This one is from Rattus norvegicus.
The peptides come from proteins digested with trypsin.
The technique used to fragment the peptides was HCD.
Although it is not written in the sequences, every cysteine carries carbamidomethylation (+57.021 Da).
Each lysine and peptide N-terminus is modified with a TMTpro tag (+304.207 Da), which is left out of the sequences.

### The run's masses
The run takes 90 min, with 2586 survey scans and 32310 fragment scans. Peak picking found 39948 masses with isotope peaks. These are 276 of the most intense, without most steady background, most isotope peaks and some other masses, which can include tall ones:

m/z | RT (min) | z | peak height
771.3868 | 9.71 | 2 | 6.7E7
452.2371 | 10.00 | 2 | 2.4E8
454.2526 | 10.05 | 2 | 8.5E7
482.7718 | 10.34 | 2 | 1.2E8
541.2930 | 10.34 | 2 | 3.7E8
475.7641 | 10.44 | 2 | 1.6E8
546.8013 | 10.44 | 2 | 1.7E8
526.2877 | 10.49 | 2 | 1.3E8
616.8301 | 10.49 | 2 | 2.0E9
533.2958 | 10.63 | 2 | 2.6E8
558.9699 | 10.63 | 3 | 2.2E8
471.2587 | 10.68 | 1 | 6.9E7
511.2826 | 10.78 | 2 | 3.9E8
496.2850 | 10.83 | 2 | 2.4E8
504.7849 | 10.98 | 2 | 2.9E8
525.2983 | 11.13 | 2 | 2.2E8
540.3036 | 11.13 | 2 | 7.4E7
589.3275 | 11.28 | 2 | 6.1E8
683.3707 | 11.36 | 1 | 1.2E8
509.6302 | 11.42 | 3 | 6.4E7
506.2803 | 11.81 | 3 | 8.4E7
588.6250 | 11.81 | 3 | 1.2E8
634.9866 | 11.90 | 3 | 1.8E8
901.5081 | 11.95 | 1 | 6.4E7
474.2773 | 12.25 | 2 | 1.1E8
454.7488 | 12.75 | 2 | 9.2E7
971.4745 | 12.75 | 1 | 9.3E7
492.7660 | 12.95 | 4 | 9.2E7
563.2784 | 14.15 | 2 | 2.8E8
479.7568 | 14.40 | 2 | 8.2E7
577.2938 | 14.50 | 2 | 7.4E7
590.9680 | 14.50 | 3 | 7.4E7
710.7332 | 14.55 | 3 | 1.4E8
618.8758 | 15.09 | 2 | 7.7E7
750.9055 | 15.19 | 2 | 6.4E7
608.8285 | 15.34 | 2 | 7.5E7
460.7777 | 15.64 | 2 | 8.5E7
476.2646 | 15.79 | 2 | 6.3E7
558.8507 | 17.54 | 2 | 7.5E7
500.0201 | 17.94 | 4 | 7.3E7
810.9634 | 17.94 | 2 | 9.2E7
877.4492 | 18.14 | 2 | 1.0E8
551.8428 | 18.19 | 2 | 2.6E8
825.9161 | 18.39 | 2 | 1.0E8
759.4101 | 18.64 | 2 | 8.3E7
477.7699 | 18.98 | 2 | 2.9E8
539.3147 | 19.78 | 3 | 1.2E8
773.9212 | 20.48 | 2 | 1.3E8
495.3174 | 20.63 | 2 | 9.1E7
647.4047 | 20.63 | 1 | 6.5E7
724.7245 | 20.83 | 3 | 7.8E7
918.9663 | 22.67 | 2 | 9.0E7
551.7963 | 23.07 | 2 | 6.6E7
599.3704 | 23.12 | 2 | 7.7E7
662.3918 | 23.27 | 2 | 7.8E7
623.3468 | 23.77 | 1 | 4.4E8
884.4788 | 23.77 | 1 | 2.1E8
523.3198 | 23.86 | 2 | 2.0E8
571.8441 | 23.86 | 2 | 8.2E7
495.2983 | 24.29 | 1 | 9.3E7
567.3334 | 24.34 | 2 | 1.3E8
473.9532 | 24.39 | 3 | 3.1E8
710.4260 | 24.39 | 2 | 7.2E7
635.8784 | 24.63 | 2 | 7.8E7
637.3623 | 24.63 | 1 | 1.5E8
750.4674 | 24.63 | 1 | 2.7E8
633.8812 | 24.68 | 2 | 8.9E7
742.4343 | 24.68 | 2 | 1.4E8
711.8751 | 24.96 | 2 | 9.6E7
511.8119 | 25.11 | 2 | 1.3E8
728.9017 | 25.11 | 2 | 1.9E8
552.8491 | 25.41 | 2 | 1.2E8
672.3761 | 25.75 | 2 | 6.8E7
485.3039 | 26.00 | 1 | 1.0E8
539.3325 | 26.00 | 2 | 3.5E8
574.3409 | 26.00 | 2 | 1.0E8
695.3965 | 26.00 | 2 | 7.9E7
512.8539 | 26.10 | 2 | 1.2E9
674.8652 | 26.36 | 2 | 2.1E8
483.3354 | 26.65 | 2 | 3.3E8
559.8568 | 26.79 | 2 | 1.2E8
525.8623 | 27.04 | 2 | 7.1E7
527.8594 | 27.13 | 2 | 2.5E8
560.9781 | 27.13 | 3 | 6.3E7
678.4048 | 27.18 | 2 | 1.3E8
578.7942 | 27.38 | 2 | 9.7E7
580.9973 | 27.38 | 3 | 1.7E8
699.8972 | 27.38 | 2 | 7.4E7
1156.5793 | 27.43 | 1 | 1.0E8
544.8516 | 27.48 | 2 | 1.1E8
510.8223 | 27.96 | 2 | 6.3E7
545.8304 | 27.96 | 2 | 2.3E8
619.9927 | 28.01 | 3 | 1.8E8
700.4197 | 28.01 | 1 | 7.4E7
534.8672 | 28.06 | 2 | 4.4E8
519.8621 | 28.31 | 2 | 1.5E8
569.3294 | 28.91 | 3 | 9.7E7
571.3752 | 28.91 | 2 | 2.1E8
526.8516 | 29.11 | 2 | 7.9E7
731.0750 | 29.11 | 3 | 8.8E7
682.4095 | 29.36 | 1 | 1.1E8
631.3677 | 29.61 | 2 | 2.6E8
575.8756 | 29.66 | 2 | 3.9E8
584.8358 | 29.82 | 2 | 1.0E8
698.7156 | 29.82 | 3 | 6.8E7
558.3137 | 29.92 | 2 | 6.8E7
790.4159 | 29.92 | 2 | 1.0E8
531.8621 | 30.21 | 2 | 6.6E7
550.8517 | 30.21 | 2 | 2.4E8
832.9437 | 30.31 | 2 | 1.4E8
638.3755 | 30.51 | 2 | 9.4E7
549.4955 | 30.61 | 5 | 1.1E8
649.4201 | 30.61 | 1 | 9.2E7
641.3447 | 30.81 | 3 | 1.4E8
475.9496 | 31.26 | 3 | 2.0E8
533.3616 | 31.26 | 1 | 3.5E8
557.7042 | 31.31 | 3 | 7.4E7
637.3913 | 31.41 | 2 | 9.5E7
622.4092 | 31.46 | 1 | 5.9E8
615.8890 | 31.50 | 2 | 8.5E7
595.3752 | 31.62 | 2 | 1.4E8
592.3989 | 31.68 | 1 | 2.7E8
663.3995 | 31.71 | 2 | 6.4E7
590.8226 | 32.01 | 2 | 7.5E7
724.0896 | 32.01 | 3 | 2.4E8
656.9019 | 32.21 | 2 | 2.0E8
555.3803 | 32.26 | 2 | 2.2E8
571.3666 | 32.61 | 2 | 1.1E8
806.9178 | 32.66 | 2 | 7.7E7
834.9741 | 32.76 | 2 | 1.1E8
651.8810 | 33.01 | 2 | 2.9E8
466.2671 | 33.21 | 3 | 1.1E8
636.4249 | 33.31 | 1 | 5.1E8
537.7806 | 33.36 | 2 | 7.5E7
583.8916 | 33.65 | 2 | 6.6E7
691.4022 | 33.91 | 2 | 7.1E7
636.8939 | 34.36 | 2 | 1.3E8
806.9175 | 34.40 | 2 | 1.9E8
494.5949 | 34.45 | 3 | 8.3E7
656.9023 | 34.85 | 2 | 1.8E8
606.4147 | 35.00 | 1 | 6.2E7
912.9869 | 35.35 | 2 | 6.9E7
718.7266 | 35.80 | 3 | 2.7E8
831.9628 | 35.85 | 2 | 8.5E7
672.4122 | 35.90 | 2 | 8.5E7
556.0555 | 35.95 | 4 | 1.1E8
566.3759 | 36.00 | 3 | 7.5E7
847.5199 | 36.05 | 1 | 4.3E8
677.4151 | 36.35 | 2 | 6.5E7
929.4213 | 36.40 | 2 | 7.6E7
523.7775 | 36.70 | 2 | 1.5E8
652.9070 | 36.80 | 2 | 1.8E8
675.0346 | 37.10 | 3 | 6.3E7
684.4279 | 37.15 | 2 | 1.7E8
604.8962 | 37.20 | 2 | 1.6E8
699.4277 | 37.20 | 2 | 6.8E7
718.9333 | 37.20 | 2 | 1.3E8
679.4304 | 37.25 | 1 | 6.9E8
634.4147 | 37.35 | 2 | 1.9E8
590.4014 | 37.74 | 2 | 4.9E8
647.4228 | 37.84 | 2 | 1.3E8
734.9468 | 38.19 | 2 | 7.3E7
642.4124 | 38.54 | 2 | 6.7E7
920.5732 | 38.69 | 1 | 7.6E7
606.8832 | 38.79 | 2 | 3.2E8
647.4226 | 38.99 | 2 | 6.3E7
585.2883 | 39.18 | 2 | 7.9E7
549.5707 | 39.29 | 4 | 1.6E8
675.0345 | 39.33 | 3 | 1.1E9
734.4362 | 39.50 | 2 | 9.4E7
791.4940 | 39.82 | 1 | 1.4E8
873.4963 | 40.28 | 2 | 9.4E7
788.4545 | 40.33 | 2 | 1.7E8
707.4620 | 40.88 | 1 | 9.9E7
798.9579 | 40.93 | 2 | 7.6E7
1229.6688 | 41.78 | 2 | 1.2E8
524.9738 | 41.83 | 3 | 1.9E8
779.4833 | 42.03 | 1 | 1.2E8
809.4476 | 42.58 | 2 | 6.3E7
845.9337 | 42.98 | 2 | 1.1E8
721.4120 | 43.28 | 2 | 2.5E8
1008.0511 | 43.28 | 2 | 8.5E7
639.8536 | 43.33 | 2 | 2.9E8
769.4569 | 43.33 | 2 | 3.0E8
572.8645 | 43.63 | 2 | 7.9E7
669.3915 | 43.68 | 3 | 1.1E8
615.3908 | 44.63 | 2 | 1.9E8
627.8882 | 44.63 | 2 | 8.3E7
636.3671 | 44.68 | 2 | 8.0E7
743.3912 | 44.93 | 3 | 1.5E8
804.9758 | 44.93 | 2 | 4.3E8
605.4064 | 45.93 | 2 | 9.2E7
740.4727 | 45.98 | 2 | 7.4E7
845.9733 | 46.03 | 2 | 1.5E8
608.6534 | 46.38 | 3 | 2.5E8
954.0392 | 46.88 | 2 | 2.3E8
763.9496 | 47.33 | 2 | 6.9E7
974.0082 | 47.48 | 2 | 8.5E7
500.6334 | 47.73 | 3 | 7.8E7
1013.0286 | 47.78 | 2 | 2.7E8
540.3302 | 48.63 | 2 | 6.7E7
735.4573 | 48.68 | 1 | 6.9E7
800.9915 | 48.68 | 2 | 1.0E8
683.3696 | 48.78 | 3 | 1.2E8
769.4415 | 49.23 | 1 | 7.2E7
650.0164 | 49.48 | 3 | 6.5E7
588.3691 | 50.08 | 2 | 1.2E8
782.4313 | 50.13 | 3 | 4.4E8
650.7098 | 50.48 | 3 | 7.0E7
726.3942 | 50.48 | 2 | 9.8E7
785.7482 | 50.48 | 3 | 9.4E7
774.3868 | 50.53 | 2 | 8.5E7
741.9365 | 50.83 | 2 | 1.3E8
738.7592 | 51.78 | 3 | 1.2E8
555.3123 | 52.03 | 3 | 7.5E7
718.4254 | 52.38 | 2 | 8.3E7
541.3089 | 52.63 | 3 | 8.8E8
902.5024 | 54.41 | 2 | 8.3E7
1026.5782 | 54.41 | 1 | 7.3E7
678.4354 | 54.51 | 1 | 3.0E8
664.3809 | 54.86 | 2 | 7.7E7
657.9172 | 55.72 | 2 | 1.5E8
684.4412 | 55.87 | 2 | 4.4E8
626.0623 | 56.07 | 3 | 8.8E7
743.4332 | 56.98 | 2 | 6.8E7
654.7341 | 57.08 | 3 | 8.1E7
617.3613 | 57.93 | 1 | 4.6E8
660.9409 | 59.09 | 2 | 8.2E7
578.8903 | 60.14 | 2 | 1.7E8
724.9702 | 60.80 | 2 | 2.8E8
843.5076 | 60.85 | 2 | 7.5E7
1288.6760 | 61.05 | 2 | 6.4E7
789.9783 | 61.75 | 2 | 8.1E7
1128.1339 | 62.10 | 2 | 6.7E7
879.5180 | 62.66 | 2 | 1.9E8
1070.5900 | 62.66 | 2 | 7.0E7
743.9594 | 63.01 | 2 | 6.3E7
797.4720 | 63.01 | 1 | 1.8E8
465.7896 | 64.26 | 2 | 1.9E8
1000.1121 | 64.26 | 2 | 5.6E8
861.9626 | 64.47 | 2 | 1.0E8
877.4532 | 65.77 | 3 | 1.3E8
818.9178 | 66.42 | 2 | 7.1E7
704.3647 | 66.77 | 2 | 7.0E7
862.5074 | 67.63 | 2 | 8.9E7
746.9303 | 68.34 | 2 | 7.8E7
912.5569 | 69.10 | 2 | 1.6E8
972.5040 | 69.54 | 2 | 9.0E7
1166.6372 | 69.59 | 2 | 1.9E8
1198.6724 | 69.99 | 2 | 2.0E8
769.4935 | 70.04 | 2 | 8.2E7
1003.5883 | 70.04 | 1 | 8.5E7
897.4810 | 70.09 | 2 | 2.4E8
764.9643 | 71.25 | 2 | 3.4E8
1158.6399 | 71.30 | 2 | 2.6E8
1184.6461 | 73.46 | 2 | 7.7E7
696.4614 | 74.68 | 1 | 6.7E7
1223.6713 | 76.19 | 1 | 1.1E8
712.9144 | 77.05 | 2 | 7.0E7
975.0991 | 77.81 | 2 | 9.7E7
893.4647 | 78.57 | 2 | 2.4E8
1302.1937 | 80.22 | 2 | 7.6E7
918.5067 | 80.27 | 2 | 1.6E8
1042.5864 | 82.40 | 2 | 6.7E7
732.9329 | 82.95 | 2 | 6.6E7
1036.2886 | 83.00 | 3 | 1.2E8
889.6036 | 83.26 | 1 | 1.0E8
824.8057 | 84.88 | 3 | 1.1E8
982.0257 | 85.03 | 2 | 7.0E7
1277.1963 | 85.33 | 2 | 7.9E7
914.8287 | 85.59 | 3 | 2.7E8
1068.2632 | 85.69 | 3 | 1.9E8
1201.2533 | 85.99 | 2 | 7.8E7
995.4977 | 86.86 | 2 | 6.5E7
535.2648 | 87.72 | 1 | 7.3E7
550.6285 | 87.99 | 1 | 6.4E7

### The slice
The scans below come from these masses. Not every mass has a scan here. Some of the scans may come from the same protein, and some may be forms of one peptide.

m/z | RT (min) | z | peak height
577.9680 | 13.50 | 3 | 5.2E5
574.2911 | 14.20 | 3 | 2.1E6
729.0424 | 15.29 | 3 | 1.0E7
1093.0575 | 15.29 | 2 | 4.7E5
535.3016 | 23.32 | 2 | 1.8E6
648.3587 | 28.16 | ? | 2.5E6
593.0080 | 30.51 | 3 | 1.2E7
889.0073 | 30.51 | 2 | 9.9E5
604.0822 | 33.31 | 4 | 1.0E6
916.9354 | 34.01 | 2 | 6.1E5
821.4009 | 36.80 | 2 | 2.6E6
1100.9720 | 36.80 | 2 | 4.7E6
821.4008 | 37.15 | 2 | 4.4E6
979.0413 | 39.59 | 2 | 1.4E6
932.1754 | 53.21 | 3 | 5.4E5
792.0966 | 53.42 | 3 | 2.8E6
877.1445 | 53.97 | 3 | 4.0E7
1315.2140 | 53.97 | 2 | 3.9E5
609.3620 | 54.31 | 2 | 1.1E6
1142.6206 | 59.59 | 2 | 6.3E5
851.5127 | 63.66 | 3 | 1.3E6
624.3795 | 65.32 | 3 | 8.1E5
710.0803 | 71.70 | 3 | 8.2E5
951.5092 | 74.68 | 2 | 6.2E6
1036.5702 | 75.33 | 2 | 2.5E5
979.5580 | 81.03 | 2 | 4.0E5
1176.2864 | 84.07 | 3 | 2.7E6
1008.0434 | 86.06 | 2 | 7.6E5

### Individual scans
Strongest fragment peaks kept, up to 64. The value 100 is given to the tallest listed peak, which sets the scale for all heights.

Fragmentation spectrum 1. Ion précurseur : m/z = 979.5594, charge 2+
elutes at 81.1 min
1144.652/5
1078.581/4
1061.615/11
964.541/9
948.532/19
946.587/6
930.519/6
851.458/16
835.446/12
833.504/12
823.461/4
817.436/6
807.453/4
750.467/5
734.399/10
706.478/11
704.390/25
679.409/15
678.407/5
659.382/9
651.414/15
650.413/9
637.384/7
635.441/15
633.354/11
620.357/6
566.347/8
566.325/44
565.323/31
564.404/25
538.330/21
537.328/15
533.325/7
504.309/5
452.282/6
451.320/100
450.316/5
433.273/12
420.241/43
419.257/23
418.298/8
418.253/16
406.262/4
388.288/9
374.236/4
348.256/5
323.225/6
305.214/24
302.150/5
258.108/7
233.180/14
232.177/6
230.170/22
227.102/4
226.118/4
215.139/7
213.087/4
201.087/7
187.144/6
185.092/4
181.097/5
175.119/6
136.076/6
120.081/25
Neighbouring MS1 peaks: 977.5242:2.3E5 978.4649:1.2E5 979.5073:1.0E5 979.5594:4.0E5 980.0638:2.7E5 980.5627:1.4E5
Peak assignments: 451.320: y1, 566.347: y2, 637.384: y3, 750.467: y4, 420.241: b1, 533.325: b2, 620.357: b3, 734.399: b4, 835.446: b5, 948.532: b6, 1061.615: b7, 833.504: y5-CH4SO, 946.587: y6-CH4SO, 704.390: y10-H2O^2, 817.436: b5-H2O, 930.519: b6-H2O, 1144.652: b8-CH4SO, 807.453: a5, 305.214: tag ion
Top hit: DISNTLIM(ox)LADK
P(correct): 0.99
Other candidates: n/a

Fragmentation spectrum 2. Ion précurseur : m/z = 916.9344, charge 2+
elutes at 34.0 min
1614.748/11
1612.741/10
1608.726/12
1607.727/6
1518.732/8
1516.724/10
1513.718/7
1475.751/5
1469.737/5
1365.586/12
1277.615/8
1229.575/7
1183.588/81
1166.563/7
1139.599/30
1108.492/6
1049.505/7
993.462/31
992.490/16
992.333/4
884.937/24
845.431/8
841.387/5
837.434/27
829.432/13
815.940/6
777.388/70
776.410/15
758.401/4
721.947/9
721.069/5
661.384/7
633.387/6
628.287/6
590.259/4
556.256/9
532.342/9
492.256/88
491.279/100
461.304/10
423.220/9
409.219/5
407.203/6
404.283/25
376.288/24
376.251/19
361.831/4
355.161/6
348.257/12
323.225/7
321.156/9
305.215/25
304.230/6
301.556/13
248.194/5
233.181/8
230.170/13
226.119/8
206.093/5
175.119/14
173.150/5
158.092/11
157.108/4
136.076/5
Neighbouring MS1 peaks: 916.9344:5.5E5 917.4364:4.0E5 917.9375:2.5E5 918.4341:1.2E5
Peak assignments: 175.119: y1, 409.219: y3, 556.256: y4, 841.387: y7, 404.283: b1, 461.304: b2, 532.342: b3, 661.384: b4, 776.410: b5, 992.490: b7, 1049.505: b8, 1277.615: b10, 157.108: y1-H2O, 158.092: y1-NH3, 321.156: y2-NH3, 492.256: y4-CH4SO, 777.388: y7-CH4SO, 993.462: y9-CH4SO, 1108.492: y10-CH4SO, 1365.586: y13-CH4SO, 758.401: b5-H2O, 376.288: a1, 633.387: a4, 884.937: precursor-CH4SO^2, 136.076: imm Y, 305.215: tag ion
Top hit: VGAEDTDGIDM(ox)AYR
P(correct): 0.99
Other candidates: n/a

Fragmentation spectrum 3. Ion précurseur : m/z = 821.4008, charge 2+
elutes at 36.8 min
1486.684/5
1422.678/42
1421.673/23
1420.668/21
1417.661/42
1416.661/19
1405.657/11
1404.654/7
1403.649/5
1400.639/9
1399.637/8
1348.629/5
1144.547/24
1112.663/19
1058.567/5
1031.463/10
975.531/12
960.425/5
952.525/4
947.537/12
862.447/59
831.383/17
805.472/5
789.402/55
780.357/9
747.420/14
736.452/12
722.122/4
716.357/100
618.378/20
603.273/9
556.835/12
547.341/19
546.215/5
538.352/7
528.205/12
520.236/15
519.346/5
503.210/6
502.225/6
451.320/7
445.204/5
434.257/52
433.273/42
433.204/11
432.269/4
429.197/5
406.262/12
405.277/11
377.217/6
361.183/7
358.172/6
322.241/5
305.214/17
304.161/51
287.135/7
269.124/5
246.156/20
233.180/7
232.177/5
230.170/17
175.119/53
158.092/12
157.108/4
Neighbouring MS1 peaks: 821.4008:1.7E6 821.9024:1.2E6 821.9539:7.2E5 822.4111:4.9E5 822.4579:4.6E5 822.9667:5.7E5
Peak assignments: 175.119: y1, 304.161: y2, 433.204: y3, 520.236: y4, 780.357: y6, 434.257: b1, 547.341: b2, 618.378: b3, 747.420: b4, 862.447: b5, 975.531: b6, 157.108: y1-H2O, 158.092: y1-NH3, 287.135: y2-NH3, 502.225: y4-H2O, 503.210: y4-NH3, 603.273: y5-CH4SO, 716.357: y6-CH4SO, 831.383: y7-CH4SO, 960.425: y8-CH4SO, 1031.463: y9-CH4SO, 1144.547: y10-CH4SO, 1058.567: b7-CH4SO, 406.262: a1, 519.346: a2, 947.537: a6, 789.402: precursor-CH4SO^2, 429.197: int LAED, 305.214: tag ion
Top hit: ELAEDIM(ox)SEER
P(correct): 0.99
Other candidates: n/a

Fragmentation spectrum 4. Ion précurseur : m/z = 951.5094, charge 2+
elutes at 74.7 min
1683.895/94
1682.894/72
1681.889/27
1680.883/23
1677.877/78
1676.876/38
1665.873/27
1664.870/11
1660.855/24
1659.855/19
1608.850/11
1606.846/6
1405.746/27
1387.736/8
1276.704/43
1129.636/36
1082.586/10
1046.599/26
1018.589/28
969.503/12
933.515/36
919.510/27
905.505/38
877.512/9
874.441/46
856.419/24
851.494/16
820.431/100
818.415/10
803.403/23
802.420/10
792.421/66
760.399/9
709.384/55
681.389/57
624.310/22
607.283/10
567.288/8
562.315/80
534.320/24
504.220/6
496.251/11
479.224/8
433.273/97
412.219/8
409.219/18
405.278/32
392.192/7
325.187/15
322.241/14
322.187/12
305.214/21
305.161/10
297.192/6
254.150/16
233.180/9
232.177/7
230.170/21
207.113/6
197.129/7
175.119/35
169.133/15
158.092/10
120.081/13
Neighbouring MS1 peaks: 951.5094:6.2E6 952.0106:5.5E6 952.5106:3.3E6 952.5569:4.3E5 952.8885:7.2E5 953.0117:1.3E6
Peak assignments: 175.119: y1, 322.187: y2, 409.219: y3, 496.251: y4, 567.288: y5, 624.310: y6, 820.431: y8, 933.515: y9, 1046.599: y10, 433.273: b1, 562.315: b2, 709.384: b3, 856.419: b4, 969.503: b5, 1082.586: b6, 158.092: y1-NH3, 305.161: y2-NH3, 392.192: y3-NH3, 479.224: y4-NH3, 607.283: y6-NH3, 802.420: y8-H2O, 803.403: y8-NH3, 1129.636: y11-CH4SO, 1276.704: y12-CH4SO, 1405.746: y13-CH4SO, 792.421: b4-CH4SO, 905.505: b5-CH4SO, 1018.589: b6-CH4SO, 405.278: a1, 534.320: a2, 681.389: a3, 919.510: precursor-CH4SO^2, 169.133: int PV-CO, 197.129: int PV, 254.150: int PVG, 325.187: int PVGA, 412.219: int PVGAS, 120.081: imm F, 305.214: tag ion
Top hit: QEFM(ox)ILPVGASSFR
P(correct): 0.99
Other candidates: n/a

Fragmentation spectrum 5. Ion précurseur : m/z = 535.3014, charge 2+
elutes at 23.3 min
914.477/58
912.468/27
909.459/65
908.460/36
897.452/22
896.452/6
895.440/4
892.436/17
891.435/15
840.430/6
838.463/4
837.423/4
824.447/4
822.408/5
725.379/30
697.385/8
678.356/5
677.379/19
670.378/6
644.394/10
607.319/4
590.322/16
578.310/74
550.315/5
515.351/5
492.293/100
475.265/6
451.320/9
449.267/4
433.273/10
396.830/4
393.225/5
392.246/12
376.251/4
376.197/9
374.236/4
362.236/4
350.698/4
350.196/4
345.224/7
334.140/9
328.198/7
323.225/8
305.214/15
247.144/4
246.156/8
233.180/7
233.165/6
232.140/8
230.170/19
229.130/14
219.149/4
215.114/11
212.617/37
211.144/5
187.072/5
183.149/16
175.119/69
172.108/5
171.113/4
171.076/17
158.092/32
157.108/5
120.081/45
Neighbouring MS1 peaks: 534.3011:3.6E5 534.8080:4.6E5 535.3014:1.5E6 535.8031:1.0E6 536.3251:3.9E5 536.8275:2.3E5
Peak assignments: 175.119: y1, 232.140: y2, 345.224: y3, 492.293: y4, 607.319: y5, 678.356: y6, 392.246: b1, 578.310: b3, 725.379: b4, 838.463: b5, 157.108: y1-H2O, 158.092: y1-NH3, 215.114: y2-NH3, 328.198: y3-NH3, 475.265: y4-NH3, 550.315: a3, 697.385: a4, 171.113: int LG, 187.072: int AD, 334.140: int ADF, 120.081: imm F, 305.214: tag ion
Top hit: SADFLGR
P(correct): 0.95
Other candidates: n/a

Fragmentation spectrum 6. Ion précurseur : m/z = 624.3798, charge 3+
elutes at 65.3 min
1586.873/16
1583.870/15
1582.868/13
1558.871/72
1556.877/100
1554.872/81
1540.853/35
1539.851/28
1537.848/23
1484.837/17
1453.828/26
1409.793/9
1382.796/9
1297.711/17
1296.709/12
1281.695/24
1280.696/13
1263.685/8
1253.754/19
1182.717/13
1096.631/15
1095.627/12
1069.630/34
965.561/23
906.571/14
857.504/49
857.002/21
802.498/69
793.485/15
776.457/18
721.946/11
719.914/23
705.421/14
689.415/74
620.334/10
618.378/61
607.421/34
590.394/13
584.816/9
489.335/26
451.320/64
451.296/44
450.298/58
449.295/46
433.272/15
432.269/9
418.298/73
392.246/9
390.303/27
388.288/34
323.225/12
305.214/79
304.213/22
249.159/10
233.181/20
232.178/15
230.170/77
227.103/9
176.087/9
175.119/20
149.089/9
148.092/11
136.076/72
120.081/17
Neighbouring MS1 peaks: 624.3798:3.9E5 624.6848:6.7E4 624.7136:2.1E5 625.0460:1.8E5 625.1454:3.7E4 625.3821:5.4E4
Peak assignments: 451.320: y1, 607.421: y2, 304.213: y2^2, 793.485: y4, 906.571: y5, 1069.630: y6, 1182.717: y7, 1253.754: y8, 1382.796: y9, 1453.828: y10, 418.298: b1, 489.335: b2, 618.378: b3, 689.415: b4, 802.498: b5, 965.561: b6, 705.421: y3-NH3, 776.457: y4-NH3, 390.303: a1, 136.076: imm Y, 305.214: tag ion
Top hit: LAEALYIADRK
P(correct): 0.99
Other candidates: n/a

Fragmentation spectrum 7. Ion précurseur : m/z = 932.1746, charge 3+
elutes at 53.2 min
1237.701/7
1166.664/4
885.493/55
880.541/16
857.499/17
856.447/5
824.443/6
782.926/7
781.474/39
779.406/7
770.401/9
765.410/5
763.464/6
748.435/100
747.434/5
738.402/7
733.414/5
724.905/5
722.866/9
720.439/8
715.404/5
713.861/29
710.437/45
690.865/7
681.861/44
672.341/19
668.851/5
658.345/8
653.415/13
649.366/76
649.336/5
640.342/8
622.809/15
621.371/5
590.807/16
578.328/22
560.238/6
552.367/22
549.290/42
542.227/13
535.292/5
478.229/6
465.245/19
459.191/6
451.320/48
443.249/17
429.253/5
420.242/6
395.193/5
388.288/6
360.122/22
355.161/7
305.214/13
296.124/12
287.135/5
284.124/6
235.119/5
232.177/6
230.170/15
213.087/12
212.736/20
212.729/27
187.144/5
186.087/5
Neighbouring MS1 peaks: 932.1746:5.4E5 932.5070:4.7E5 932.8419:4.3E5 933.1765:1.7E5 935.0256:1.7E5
Peak assignments: 451.320: y1, 552.367: y2, 653.415: y3, 710.437: y4, 781.474: y5, 880.541: y6, 1166.664: y9, 1237.701: y10, 465.245: b1, 578.328: b2, 649.366: b3, 748.435: b4, 885.493: b5, 443.249: b5^2, 549.290: b7^2, 622.809: b8^2, 672.341: b9^2, 722.866: b10^2, 779.406: b11^2, 763.464: y5-H2O, 713.861: b10-H2O^2, 770.401: b11-H2O^2, 856.447: b13-H2O^2, 621.371: a3, 720.439: a4, 857.499: a5, 186.087: int GQ, 213.087: int PD, 235.119: int HP, 287.135: int TGQ, 360.122: int PDM(ox), 459.191: int PDM(ox)V, 560.238: int PDM(ox)VT, 305.214: tag ion
Top hit: CLAVHPDM(ox)VTIATGQVAGTTK
P(correct): 0.99
Other candidates: n/a

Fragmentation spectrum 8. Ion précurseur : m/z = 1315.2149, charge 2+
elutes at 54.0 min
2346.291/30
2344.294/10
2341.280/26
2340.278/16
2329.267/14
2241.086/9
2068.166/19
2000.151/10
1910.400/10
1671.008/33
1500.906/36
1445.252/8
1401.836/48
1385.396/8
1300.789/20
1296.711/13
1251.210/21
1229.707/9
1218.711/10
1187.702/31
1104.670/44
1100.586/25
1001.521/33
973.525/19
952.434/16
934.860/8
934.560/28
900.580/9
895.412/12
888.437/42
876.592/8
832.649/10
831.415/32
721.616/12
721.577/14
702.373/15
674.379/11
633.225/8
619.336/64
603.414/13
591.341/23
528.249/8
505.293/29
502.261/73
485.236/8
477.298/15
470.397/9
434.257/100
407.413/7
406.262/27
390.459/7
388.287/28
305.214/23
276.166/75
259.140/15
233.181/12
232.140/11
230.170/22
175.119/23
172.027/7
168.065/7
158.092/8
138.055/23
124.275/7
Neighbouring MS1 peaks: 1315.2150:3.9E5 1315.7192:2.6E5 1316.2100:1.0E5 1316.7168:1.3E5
Peak assignments: 175.119: y1, 276.166: y2, 502.261: y4, 934.560: y5, 1104.670: y7, 434.257: b1, 505.293: b2, 619.336: b3, 895.412: b5, 952.434: b6, 158.092: y1-NH3, 259.140: y2-NH3, 485.236: y4-NH3, 1187.702: y8-CH4SO, 1300.789: y9-CH4SO, 674.379: y9-NH3^2, 1401.836: y10-CH4SO, 1500.906: y11-CH4SO, 1671.008: y13-CH4SO, 702.373: b4-CH4SO, 831.415: b5-CH4SO, 888.437: b6-CH4SO, 1001.521: b7-CH4SO, 1100.586: b8-CH4SO, 406.262: a1, 477.298: a2, 591.341: a3, 603.414: int GLK, 305.214: tag ion
Top hit: EANM(ox)EGIVTIM(ox)GLKPETR
P(correct): 0.99
Other candidates: n/a

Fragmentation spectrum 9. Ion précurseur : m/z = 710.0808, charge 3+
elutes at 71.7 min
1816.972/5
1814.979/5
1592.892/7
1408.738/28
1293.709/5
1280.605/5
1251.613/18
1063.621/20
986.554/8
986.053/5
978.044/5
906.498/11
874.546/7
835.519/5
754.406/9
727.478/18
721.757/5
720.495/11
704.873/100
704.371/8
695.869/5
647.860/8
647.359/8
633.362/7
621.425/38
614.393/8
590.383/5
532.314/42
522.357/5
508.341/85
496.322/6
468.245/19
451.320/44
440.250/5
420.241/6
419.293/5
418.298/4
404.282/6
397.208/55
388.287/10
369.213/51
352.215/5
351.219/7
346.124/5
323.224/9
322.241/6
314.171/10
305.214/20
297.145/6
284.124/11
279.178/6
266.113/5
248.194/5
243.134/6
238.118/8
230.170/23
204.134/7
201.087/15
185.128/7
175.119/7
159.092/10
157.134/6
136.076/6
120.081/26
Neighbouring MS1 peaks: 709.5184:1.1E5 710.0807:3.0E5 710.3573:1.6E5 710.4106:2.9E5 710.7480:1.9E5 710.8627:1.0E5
Peak assignments: 451.320: y1, 508.341: y2, 621.425: y3, 720.495: y4, 835.519: y5, 1063.621: b7, 532.314: b7^2, 1293.709: b9, 647.359: b9^2, 1408.738: b10, 704.873: b10^2, 754.406: b11^2, 614.393: b3-NH3, 727.478: b4-NH3, 874.546: b5-NH3, 695.869: b10-H2O^2, 346.124: int DTE, 120.081: imm F, 305.214: tag ion, 647.860: b9^2 M+1
Top hit: RLGIFGDTEDVLGK
P(correct): 0.90
Other candidates: n/a

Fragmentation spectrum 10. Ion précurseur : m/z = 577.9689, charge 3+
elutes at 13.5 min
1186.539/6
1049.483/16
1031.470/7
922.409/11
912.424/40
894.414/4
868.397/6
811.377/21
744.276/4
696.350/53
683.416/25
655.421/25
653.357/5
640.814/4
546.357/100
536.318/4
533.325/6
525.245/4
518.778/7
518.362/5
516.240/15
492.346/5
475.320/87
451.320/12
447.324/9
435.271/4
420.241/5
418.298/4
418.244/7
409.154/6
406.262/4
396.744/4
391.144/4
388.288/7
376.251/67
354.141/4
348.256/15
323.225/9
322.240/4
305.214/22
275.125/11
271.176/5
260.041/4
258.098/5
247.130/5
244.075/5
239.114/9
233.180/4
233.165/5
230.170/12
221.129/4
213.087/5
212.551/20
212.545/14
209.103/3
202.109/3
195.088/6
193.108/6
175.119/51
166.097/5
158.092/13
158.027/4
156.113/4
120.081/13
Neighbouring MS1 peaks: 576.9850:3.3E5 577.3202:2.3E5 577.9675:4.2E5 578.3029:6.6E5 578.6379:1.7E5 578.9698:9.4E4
Peak assignments: 175.119: y1, 435.271: y3, 536.318: y4, 696.350: y5, 811.377: y6, 912.424: y7, 1049.483: y8, 525.245: y8^2, 1186.539: y9, 376.251: b1, 475.320: b2, 546.357: b3, 683.416: b4, 518.778: b7^2, 158.092: y1-NH3, 271.176: y2-NH3, 418.244: y3-NH3, 894.414: y7-H2O, 1031.470: y8-H2O, 516.240: y8-H2O^2, 348.256: a1, 447.324: a2, 518.362: a3, 655.421: a4, 209.103: int AH, 239.114: int HT, 247.130: int HH-CO, 275.125: int HH, 354.141: int HTD, 391.144: int CTF-H2O, 409.154: int CTF, 120.081: imm F, 305.214: tag ion
Top hit: AVAHHTDCTFIR
P(correct): 0.99
Other candidates: n/a

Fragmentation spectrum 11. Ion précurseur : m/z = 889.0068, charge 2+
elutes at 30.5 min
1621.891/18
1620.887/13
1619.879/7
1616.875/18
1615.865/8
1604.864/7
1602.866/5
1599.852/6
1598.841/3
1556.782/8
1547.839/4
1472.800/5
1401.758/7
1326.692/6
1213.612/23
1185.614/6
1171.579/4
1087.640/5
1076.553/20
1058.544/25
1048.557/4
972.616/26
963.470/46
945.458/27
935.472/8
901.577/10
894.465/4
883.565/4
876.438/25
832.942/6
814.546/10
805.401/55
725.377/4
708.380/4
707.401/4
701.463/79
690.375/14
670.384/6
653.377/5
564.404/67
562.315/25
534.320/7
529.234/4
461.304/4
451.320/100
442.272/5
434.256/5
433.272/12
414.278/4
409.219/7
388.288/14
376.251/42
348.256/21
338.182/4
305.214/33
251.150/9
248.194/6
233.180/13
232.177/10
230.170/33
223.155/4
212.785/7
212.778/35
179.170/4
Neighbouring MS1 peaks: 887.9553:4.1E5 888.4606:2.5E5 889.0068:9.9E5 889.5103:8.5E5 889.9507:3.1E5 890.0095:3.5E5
Peak assignments: 451.320: y1, 564.404: y2, 701.463: y3, 814.546: y4, 901.577: y5, 972.616: y6, 1087.640: y7, 1401.758: y10, 376.251: b1, 433.272: b2, 562.315: b3, 690.375: b4, 805.401: b5, 876.438: b6, 963.470: b7, 1076.553: b8, 1213.612: b9, 1326.692: b10, 883.565: y5-H2O, 945.458: b7-H2O, 1058.544: b8-H2O, 348.256: a1, 534.320: a3, 935.472: a7, 1048.557: a8, 1185.614: a9, 223.155: int IH-CO, 251.150: int IH, 338.182: int SIH, 409.219: int ASIH, 305.214: tag ion
Top hit: AGEQDASIHLK
P(correct): 0.99
Other candidates: n/a

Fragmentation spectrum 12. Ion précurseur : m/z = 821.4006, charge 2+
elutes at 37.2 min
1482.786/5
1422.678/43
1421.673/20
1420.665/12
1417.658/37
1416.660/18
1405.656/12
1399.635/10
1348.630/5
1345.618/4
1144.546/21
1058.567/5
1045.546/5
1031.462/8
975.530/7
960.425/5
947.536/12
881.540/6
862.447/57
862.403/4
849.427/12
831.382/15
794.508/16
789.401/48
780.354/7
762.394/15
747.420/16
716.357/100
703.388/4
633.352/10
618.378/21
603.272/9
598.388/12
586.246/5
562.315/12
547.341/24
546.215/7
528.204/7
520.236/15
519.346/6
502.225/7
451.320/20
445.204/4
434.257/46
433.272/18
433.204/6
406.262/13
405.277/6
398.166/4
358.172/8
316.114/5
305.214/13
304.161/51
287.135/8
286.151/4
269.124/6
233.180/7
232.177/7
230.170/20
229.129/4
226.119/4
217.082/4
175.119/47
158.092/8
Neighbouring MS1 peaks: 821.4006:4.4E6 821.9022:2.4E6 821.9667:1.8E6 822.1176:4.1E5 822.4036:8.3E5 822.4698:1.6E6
Same precursor as scan 3 and at about the same time. Recurring here: scan 3's b4, b5, b6, y1, y2, y3, y4 and y6.
Peak assignments: 175.119: y1, 304.161: y2, 433.204: y3, 520.236: y4, 780.354: y6, 434.257: b1, 547.341: b2, 618.378: b3, 747.420: b4, 862.447: b5, 975.530: b6, 158.092: y1-NH3, 286.151: y2-H2O, 287.135: y2-NH3, 502.225: y4-H2O, 603.272: y5-CH4SO, 716.357: y6-CH4SO, 831.382: y7-CH4SO, 960.425: y8-CH4SO, 1031.462: y9-CH4SO, 1144.546: y10-CH4SO, 1058.567: b7-CH4SO, 406.262: a1, 519.346: a2, 947.536: a6, 789.401: precursor-CH4SO^2, 316.114: int AED, 305.214: tag ion
Top hit: ELAEDIM(ox)SEER
P(correct): 0.99
Other candidates: n/a

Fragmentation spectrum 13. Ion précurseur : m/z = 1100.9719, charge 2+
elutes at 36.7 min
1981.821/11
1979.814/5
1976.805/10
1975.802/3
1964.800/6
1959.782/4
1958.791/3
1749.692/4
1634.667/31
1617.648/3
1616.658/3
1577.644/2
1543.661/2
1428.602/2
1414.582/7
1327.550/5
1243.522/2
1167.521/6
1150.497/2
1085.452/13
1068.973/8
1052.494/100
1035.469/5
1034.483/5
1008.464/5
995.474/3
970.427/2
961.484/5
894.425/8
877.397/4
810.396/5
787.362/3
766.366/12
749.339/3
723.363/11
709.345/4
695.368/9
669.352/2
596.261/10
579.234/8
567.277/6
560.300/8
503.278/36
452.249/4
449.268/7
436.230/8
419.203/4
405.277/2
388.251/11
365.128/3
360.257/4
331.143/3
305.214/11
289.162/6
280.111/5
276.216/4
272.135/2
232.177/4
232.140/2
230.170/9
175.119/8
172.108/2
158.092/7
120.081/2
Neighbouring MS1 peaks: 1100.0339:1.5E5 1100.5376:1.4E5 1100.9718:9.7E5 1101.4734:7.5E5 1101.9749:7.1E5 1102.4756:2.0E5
Peak assignments: 175.119: y1, 232.140: y2, 289.162: y3, 436.230: y4, 596.261: y5, 709.345: y6, 766.366: y7, 894.425: y8, 995.474: y9, 1052.494: y10, 1167.521: y11, 1327.550: y12, 1414.582: y13, 1577.644: y14, 1634.667: y15, 1749.692: y16, 452.249: b1, 567.277: b2, 787.362: b4, 158.092: y1-NH3, 272.135: y3-NH3, 419.203: y4-NH3, 579.234: y5-NH3, 749.339: y7-NH3, 877.397: y8-NH3, 1034.483: y10-H2O, 1035.469: y10-NH3, 1150.497: y11-NH3, 1616.658: y15-H2O, 1617.648: y15-NH3, 503.278: b2-CH4SO, 560.300: b3-CH4SO, 723.363: b4-CH4SO, 810.396: b5-CH4SO, 970.427: b6-CH4SO, 1085.452: b7-CH4SO, 1243.522: b9-CH4SO, 1428.602: b11-CH4SO, 1068.973: precursor-CH4SO^2, 331.143: int GIC, 365.128: int CFG, 120.081: imm F, 305.214: tag ion
Top hit: M(ox)DGYSCDGTQGICFGGR
P(correct): 0.99
Other candidates: n/a

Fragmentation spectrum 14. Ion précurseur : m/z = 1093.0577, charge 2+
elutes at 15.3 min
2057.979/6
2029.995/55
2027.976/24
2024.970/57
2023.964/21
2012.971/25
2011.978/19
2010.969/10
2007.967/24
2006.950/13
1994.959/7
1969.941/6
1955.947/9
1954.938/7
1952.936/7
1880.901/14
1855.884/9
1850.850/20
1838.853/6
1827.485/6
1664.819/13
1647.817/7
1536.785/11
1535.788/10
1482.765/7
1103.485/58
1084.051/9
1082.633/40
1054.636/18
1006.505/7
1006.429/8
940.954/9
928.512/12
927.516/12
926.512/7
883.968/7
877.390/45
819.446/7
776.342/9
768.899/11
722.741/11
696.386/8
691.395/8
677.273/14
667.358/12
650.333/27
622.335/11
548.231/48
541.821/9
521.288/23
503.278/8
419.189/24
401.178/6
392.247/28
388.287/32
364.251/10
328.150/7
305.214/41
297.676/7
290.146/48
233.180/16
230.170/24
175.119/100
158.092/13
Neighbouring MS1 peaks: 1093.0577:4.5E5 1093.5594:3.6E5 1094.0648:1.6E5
Peak assignments: 175.119: y1, 290.146: y2, 419.189: y3, 548.231: y4, 677.273: y5, 776.342: y6, 877.390: y7, 1006.429: y8, 1103.485: y9, 1535.788: y10, 1664.819: y11, 392.247: b1, 521.288: b2, 650.333: b3, 1082.633: b4, 819.446: b9^2, 883.968: b10^2, 158.092: y1-NH3, 401.178: y3-H2O, 503.278: b2-H2O, 696.386: b7-H2O^2, 364.251: a1, 622.335: a3, 1054.636: a4, 1084.051: precursor-H2O^2, 328.150: int PET, 691.395: int EEK, 305.214: tag ion, 1536.785: y10 M+1
Top hit: SEEKPETVEEEDR
P(correct): 0.99
Other candidates: n/a

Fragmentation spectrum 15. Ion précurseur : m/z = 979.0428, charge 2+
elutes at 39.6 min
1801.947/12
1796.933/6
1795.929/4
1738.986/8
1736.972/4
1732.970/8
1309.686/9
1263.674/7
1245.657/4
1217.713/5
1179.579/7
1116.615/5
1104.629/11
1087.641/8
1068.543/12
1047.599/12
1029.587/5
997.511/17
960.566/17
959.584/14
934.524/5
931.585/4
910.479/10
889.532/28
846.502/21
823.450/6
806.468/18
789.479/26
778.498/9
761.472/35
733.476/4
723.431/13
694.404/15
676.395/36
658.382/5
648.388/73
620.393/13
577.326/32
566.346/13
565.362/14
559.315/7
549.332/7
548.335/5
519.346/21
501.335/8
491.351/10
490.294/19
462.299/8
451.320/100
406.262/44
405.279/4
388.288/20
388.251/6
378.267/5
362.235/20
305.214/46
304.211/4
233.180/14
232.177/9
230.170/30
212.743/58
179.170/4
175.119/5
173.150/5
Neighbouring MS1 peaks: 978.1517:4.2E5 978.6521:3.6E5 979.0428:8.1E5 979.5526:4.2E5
Peak assignments: 451.320: y1, 566.346: y2, 694.404: y3, 823.450: y4, 910.479: y5, 997.511: y6, 1068.543: y7, 1309.686: y9, 406.262: b1, 519.346: b2, 648.388: b3, 761.472: b4, 889.532: b5, 960.566: b6, 1047.599: b7, 1263.674: b9, 548.335: y2-H2O, 676.395: y3-H2O, 1179.579: y8-NH3, 501.335: b2-H2O, 1029.587: b7-H2O, 1116.615: b8-H2O, 1245.657: b9-H2O, 378.267: a1, 491.351: a2, 620.393: a3, 733.476: a4, 305.214: tag ion
Top hit: TLELQASSEQDK
P(correct): 0.99
Other candidates: n/a

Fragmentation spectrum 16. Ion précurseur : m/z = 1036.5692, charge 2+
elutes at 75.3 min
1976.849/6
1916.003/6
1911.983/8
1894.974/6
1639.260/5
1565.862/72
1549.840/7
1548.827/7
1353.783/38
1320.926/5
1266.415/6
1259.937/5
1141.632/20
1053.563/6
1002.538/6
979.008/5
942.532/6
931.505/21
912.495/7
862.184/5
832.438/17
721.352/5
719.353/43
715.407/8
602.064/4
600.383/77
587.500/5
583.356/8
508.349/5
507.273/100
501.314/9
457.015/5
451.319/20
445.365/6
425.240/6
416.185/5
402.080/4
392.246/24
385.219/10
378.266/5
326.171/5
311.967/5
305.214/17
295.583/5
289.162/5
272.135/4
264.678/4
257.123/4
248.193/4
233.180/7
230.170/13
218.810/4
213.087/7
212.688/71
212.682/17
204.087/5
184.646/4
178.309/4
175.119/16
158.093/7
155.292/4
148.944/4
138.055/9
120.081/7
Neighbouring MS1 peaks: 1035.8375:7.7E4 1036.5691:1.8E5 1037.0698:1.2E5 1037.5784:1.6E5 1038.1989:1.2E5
Peak assignments: 175.119: y1, 289.162: y2, 501.314: y4, 600.383: y5, 715.407: y6, 942.532: y8, 1141.632: y10, 1353.783: y12, 1565.862: y14, 392.246: b1, 507.273: b2, 719.353: b4, 832.438: b5, 931.505: b6, 1002.538: b7, 158.093: y1-NH3, 272.135: y2-NH3, 385.219: y3-NH3, 583.356: y5-NH3, 1053.563: y9-NH3, 1548.827: y14-NH3, 213.087: int DP, 326.171: int PDL, 425.240: int PDLV, 305.214: tag ion, 1549.840: y14-NH3 M+1
Top hit: SDPDLVAQNIDVVLNR
P(correct): 0.99
Other candidates: n/a

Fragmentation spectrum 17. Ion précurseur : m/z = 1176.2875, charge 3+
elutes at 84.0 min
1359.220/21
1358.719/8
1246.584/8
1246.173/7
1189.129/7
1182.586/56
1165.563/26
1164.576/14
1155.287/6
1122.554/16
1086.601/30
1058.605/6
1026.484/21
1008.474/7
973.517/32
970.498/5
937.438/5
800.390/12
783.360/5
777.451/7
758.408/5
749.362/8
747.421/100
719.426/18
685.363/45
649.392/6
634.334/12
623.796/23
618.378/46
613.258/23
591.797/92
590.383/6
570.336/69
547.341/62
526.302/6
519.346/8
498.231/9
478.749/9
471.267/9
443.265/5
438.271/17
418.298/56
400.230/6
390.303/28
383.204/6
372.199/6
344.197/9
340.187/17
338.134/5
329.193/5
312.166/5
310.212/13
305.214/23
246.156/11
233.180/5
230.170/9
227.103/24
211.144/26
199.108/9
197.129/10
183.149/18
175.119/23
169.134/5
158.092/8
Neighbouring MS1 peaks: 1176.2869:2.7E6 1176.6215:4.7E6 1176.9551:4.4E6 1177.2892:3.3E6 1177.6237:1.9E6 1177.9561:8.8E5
Peak assignments: 175.119: y1, 246.156: y2, 634.334: y6, 749.362: y7, 1246.584: y11, 623.796: y11^2, 970.498: y26^3, 418.298: b1, 547.341: b2, 618.378: b3, 747.421: b4, 973.517: b6, 1086.601: b7, 158.092: y1-NH3, 329.193: y3-CH4SO, 400.230: y4-CH4SO, 471.267: y5-CH4SO, 570.336: y6-CH4SO, 685.363: y7-CH4SO, 800.390: y8-CH4SO, 1182.586: y11-CH4SO, 591.797: y11-CH4SO^2, 390.303: a1, 519.346: a2, 590.383: a3, 719.426: a4, 1058.605: a7, 310.212: int PLV, 340.187: int PEL, 344.197: int PVF, 383.204: int PER, 438.271: int PLVQ, 443.265: int PVFV, 498.231: int DPER, 613.258: int PERDD, 649.392: int PELPLV, 305.214: tag ion
Top hit: LEAEPELPLVQPVFVTVDPERDDVAAM(ox)AR
P(correct): 0.90
Other candidates: n/a

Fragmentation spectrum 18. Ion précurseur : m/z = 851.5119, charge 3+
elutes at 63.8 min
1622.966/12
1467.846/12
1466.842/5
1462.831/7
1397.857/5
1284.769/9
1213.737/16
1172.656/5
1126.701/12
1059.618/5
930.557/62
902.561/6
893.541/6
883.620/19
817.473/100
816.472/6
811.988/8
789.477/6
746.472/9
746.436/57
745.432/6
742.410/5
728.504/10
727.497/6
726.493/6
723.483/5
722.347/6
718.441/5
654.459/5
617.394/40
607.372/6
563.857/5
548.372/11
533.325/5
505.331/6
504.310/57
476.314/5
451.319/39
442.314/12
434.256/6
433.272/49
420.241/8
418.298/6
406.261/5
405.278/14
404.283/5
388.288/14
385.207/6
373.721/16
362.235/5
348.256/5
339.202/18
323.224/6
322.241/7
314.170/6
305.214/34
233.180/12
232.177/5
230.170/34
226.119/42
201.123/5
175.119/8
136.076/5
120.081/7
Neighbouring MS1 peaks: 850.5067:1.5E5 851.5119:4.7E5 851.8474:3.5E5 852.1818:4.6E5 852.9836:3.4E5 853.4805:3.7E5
Peak assignments: 451.319: y1, 883.620: y2, 442.314: y2^2, 1126.701: y5, 563.857: y5^2, 1213.737: y6, 607.372: y6^2, 1284.769: y7, 1397.857: y8, 1622.966: y10, 811.988: y10^2, 433.272: b1, 504.310: b2, 617.394: b3, 746.436: b4, 817.473: b5, 930.557: b6, 405.278: a1, 476.314: a2, 718.441: a4, 789.477: a5, 902.561: a6, 226.119: int PQ, 314.170: int ALE, 339.202: int LPQ, 385.207: int ALEA, 305.214: tag ion
Top hit: QALEALPQLASGADKK
P(correct): 0.99
Other candidates: n/a

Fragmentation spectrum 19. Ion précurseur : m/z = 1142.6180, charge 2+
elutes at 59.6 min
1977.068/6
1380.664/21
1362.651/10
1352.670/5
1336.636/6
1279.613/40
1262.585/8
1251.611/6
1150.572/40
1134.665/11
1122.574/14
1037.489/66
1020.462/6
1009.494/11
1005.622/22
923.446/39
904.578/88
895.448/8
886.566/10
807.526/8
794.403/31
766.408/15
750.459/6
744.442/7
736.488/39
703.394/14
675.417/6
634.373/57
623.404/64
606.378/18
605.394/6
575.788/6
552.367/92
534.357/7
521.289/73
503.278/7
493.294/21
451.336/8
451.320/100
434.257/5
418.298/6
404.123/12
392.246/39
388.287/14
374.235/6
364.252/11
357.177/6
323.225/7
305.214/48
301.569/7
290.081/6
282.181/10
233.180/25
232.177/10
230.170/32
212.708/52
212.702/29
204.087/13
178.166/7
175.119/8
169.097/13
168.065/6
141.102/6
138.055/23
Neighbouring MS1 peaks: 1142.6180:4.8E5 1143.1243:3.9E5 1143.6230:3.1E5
Peak assignments: 451.320: y1, 552.367: y2, 623.404: y3, 736.488: y4, 807.526: y5, 904.578: y6, 1005.622: y7, 1134.665: y8, 392.246: b1, 521.289: b2, 634.373: b3, 794.403: b4, 923.446: b5, 1037.489: b6, 1150.572: b7, 1279.613: b8, 1380.664: b9, 534.357: y2-H2O, 605.394: y3-H2O, 886.566: y6-H2O, 503.278: b2-H2O, 1020.462: b6-NH3, 1262.585: b8-NH3, 1362.651: b9-H2O, 364.252: a1, 493.294: a2, 606.378: a3, 766.408: a4, 895.448: a5, 1009.494: a6, 1122.574: a7, 1352.670: a9, 141.102: int PA-CO, 169.097: int PA, 282.181: int PAL, 290.081: int CE, 357.177: int ENL, 404.123: int CEN, 305.214: tag ion
Top hit: SELCENLETPALATK
P(correct): 0.99
Other candidates: n/a

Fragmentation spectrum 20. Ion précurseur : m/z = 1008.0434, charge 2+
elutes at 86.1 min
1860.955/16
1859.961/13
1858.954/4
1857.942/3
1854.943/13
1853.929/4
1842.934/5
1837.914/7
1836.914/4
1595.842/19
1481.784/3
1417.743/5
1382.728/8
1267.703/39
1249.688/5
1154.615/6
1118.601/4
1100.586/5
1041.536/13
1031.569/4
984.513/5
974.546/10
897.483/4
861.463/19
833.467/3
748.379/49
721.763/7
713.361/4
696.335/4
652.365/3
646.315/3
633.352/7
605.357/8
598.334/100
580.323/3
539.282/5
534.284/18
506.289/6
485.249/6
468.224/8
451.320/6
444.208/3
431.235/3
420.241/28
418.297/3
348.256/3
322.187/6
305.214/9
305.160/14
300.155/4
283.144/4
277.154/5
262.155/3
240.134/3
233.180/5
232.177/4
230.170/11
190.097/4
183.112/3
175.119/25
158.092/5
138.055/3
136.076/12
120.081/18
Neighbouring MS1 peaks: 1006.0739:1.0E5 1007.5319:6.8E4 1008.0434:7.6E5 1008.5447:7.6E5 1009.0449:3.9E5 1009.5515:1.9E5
Peak assignments: 175.119: y1, 322.187: y2, 485.249: y3, 598.334: y4, 713.361: y5, 897.483: y7, 984.513: y8, 1041.536: y9, 1154.615: y10, 1267.703: y11, 1382.728: y12, 1595.842: y14, 420.241: b1, 534.284: b2, 633.352: b3, 748.379: b4, 861.463: b5, 974.546: b6, 1031.569: b7, 1118.601: b8, 1417.743: b11, 158.092: y1-NH3, 305.160: y2-NH3, 468.224: y3-NH3, 580.323: y4-H2O, 696.335: y5-NH3, 1249.688: y11-H2O, 1100.586: b8-H2O, 506.289: a2, 605.357: a3, 833.467: a5, 277.154: int LY, 300.155: int LAD, 120.081: imm F, 136.076: imm Y, 305.214: tag ion
Top hit: DNVDLLGSLADLYFR
P(correct): 0.99
Other candidates: n/a

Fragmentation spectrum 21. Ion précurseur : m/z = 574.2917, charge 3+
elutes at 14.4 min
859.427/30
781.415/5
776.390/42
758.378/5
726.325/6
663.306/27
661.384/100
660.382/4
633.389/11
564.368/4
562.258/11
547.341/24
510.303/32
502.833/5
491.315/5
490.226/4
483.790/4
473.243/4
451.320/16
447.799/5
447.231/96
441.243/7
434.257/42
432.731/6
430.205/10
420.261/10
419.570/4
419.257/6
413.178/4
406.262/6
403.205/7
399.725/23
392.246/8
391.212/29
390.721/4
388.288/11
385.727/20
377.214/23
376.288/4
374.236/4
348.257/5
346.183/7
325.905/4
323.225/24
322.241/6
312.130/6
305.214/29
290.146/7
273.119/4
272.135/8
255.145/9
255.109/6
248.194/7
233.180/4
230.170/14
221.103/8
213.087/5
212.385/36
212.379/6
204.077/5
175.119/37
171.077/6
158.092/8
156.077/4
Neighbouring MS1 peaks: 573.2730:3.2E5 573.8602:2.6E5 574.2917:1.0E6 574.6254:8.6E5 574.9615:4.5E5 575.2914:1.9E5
Peak assignments: 175.119: y1, 346.183: y3, 447.231: y4, 562.258: y5, 663.306: y6, 776.390: y7, 434.257: b1, 547.341: b2, 661.384: b3, 399.725: b4^2, 473.243: b5^2, 158.092: y1-NH3, 272.135: y2-NH3, 430.205: y4-NH3, 273.119: y5-NH3^2, 758.378: y7-H2O, 859.427: y8-CH4SO, 781.415: b4-NH3, 390.721: b4-H2O^2, 391.212: b4-NH3^2, 406.262: a1, 633.389: a3, 305.214: tag ion
Top hit: ELNHM(ox)LTDTGNR
P(correct): 0.99
Other candidates: n/a

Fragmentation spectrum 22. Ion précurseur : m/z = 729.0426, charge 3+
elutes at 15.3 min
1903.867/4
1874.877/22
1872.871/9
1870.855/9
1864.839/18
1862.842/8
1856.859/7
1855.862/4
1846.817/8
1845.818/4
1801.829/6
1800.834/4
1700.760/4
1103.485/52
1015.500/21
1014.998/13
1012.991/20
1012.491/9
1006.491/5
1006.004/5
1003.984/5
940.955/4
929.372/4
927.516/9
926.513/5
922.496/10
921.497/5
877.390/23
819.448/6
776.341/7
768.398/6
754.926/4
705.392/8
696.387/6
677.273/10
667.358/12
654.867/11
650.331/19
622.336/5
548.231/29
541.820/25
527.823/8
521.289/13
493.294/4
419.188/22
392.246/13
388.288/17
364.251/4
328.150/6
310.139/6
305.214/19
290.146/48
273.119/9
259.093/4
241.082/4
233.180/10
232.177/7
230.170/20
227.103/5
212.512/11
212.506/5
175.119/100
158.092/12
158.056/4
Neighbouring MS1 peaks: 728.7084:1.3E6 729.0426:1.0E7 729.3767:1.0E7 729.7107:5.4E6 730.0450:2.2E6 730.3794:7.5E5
The same neutral mass as scan 14, in a different charge state and at about the same time. The peaks in common include scan 14's y1, y2, y3, y4, y5, y6, y7 and y9.
Peak assignments: 175.119: y1, 290.146: y2, 419.188: y3, 548.231: y4, 677.273: y5, 776.341: y6, 877.390: y7, 1103.485: y9, 768.398: y10^2, 392.246: b1, 521.289: b2, 650.331: b3, 541.820: b4^2, 654.867: b6^2, 705.392: b7^2, 754.926: b8^2, 819.448: b9^2, 1006.004: b12^2, 158.092: y1-NH3, 273.119: y2-NH3, 696.387: b7-H2O^2, 364.251: a1, 493.294: a2, 622.336: a3, 227.103: int PE, 241.082: int EE-H2O, 259.093: int EE, 310.139: int PET-H2O, 328.150: int PET, 305.214: tag ion
Top hit: SEEKPETVEEEDR
P(correct): 0.99
Other candidates: n/a

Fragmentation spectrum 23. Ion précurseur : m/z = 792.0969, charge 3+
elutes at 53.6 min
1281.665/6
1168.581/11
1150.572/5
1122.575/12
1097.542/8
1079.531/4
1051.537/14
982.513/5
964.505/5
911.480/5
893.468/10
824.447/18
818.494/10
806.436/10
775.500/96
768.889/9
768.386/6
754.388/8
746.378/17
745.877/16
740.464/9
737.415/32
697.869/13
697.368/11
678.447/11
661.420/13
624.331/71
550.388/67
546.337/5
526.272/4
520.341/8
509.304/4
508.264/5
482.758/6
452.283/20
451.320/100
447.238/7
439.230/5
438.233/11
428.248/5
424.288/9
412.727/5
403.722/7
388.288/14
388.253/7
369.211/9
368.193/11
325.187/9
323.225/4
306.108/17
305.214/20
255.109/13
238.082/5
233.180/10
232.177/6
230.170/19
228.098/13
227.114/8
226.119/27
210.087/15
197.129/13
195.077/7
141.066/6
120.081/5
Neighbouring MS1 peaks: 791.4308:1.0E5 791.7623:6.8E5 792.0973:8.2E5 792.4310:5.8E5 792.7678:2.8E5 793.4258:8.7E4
Peak assignments: 451.320: y1, 550.388: y2, 678.447: y3, 775.500: y4, 388.253: y4^2, 452.283: b1, 509.304: b2, 624.331: b3, 737.415: b4, 824.447: b5, 911.480: b6, 661.420: y3-NH3, 806.436: b5-H2O, 893.468: b6-H2O, 424.288: a1, 226.119: int PQ, 325.187: int PQV, 439.230: int NPQV, 120.081: imm F, 305.214: tag ion
Top hit: FGDLSSVSAIM(ox)GNPQVK
P(correct): 0.90
Other candidates: n/a

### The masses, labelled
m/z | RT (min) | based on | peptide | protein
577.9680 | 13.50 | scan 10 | AVAHHTDCTFIR | Psmc5
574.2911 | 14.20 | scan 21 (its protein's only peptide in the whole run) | ELNHM(ox)LTDTGNR | S100a16 (rests on one peptide)
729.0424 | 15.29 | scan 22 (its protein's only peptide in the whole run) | SEEKPETVEEEDR | Atcay (rests on one peptide)
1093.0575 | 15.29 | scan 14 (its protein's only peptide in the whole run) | SEEKPETVEEEDR | Atcay (rests on one peptide)
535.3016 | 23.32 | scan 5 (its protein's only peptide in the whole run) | SADFLGR | Mctp1 (rests on one peptide)
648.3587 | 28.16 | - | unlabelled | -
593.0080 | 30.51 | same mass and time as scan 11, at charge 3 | AGEQDASIHLK | Ncam1
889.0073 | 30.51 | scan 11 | AGEQDASIHLK | Ncam1
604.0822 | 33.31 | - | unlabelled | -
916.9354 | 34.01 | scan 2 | VGAEDTDGIDM(ox)AYR | Aars1
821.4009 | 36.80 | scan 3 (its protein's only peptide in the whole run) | ELAEDIM(ox)SEER | Ttc19 (rests on one peptide)
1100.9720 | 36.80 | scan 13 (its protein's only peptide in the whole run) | M(ox)DGYSCDGTQGICFGGR | Adam22 (rests on one peptide)
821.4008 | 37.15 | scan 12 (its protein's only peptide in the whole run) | ELAEDIM(ox)SEER | Ttc19 (rests on one peptide)
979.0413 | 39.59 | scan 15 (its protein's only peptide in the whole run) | TLELQASSEQDK | Fgd4 (rests on one peptide)
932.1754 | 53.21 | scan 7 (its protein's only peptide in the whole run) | CLAVHPDM(ox)VTIATGQVAGTTK | Eml2 (rests on one peptide)
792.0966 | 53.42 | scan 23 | FGDLSSVSAIM(ox)GNPQVK | a variant or close relative of Hemoglobin subunit beta-2 (P11517)
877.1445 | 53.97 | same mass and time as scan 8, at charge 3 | EANM(ox)EGIVTIM(ox)GLKPETR | Ncam1
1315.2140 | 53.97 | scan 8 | EANM(ox)EGIVTIM(ox)GLKPETR | Ncam1
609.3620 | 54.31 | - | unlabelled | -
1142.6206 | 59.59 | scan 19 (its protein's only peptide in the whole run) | SELCENLETPALATK | Grm4 (rests on one peptide)
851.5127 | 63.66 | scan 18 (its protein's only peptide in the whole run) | QALEALPQLASGADKK | Exoc2 (rests on one peptide)
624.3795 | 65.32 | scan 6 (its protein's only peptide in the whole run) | LAEALYIADRK | Snw1 (rests on one peptide)
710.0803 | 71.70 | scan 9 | RLGIFGDTEDVLGK | Atp2a3
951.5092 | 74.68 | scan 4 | QEFM(ox)ILPVGASSFR | Eno1
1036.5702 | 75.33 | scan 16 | SDPDLVAQNIDVVLNR | Nxf1
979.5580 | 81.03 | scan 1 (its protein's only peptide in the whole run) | DISNTLIM(ox)LADK | Mta3 (rests on one peptide)
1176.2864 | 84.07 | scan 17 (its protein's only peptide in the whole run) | LEAEPELPLVQPVFVTVDPERDDVAAM(ox)AR | Sco2 (rests on one peptide)
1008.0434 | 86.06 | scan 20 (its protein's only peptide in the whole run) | DNVDLLGSLADLYFR | Anapc7 (rests on one peptide)

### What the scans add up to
- Scans 8 and 11: 2 peptides of Neural cell adhesion molecule 1 (Ncam1, P13596). These scans cover residues 294-304 and 565-582 of its 858 residues.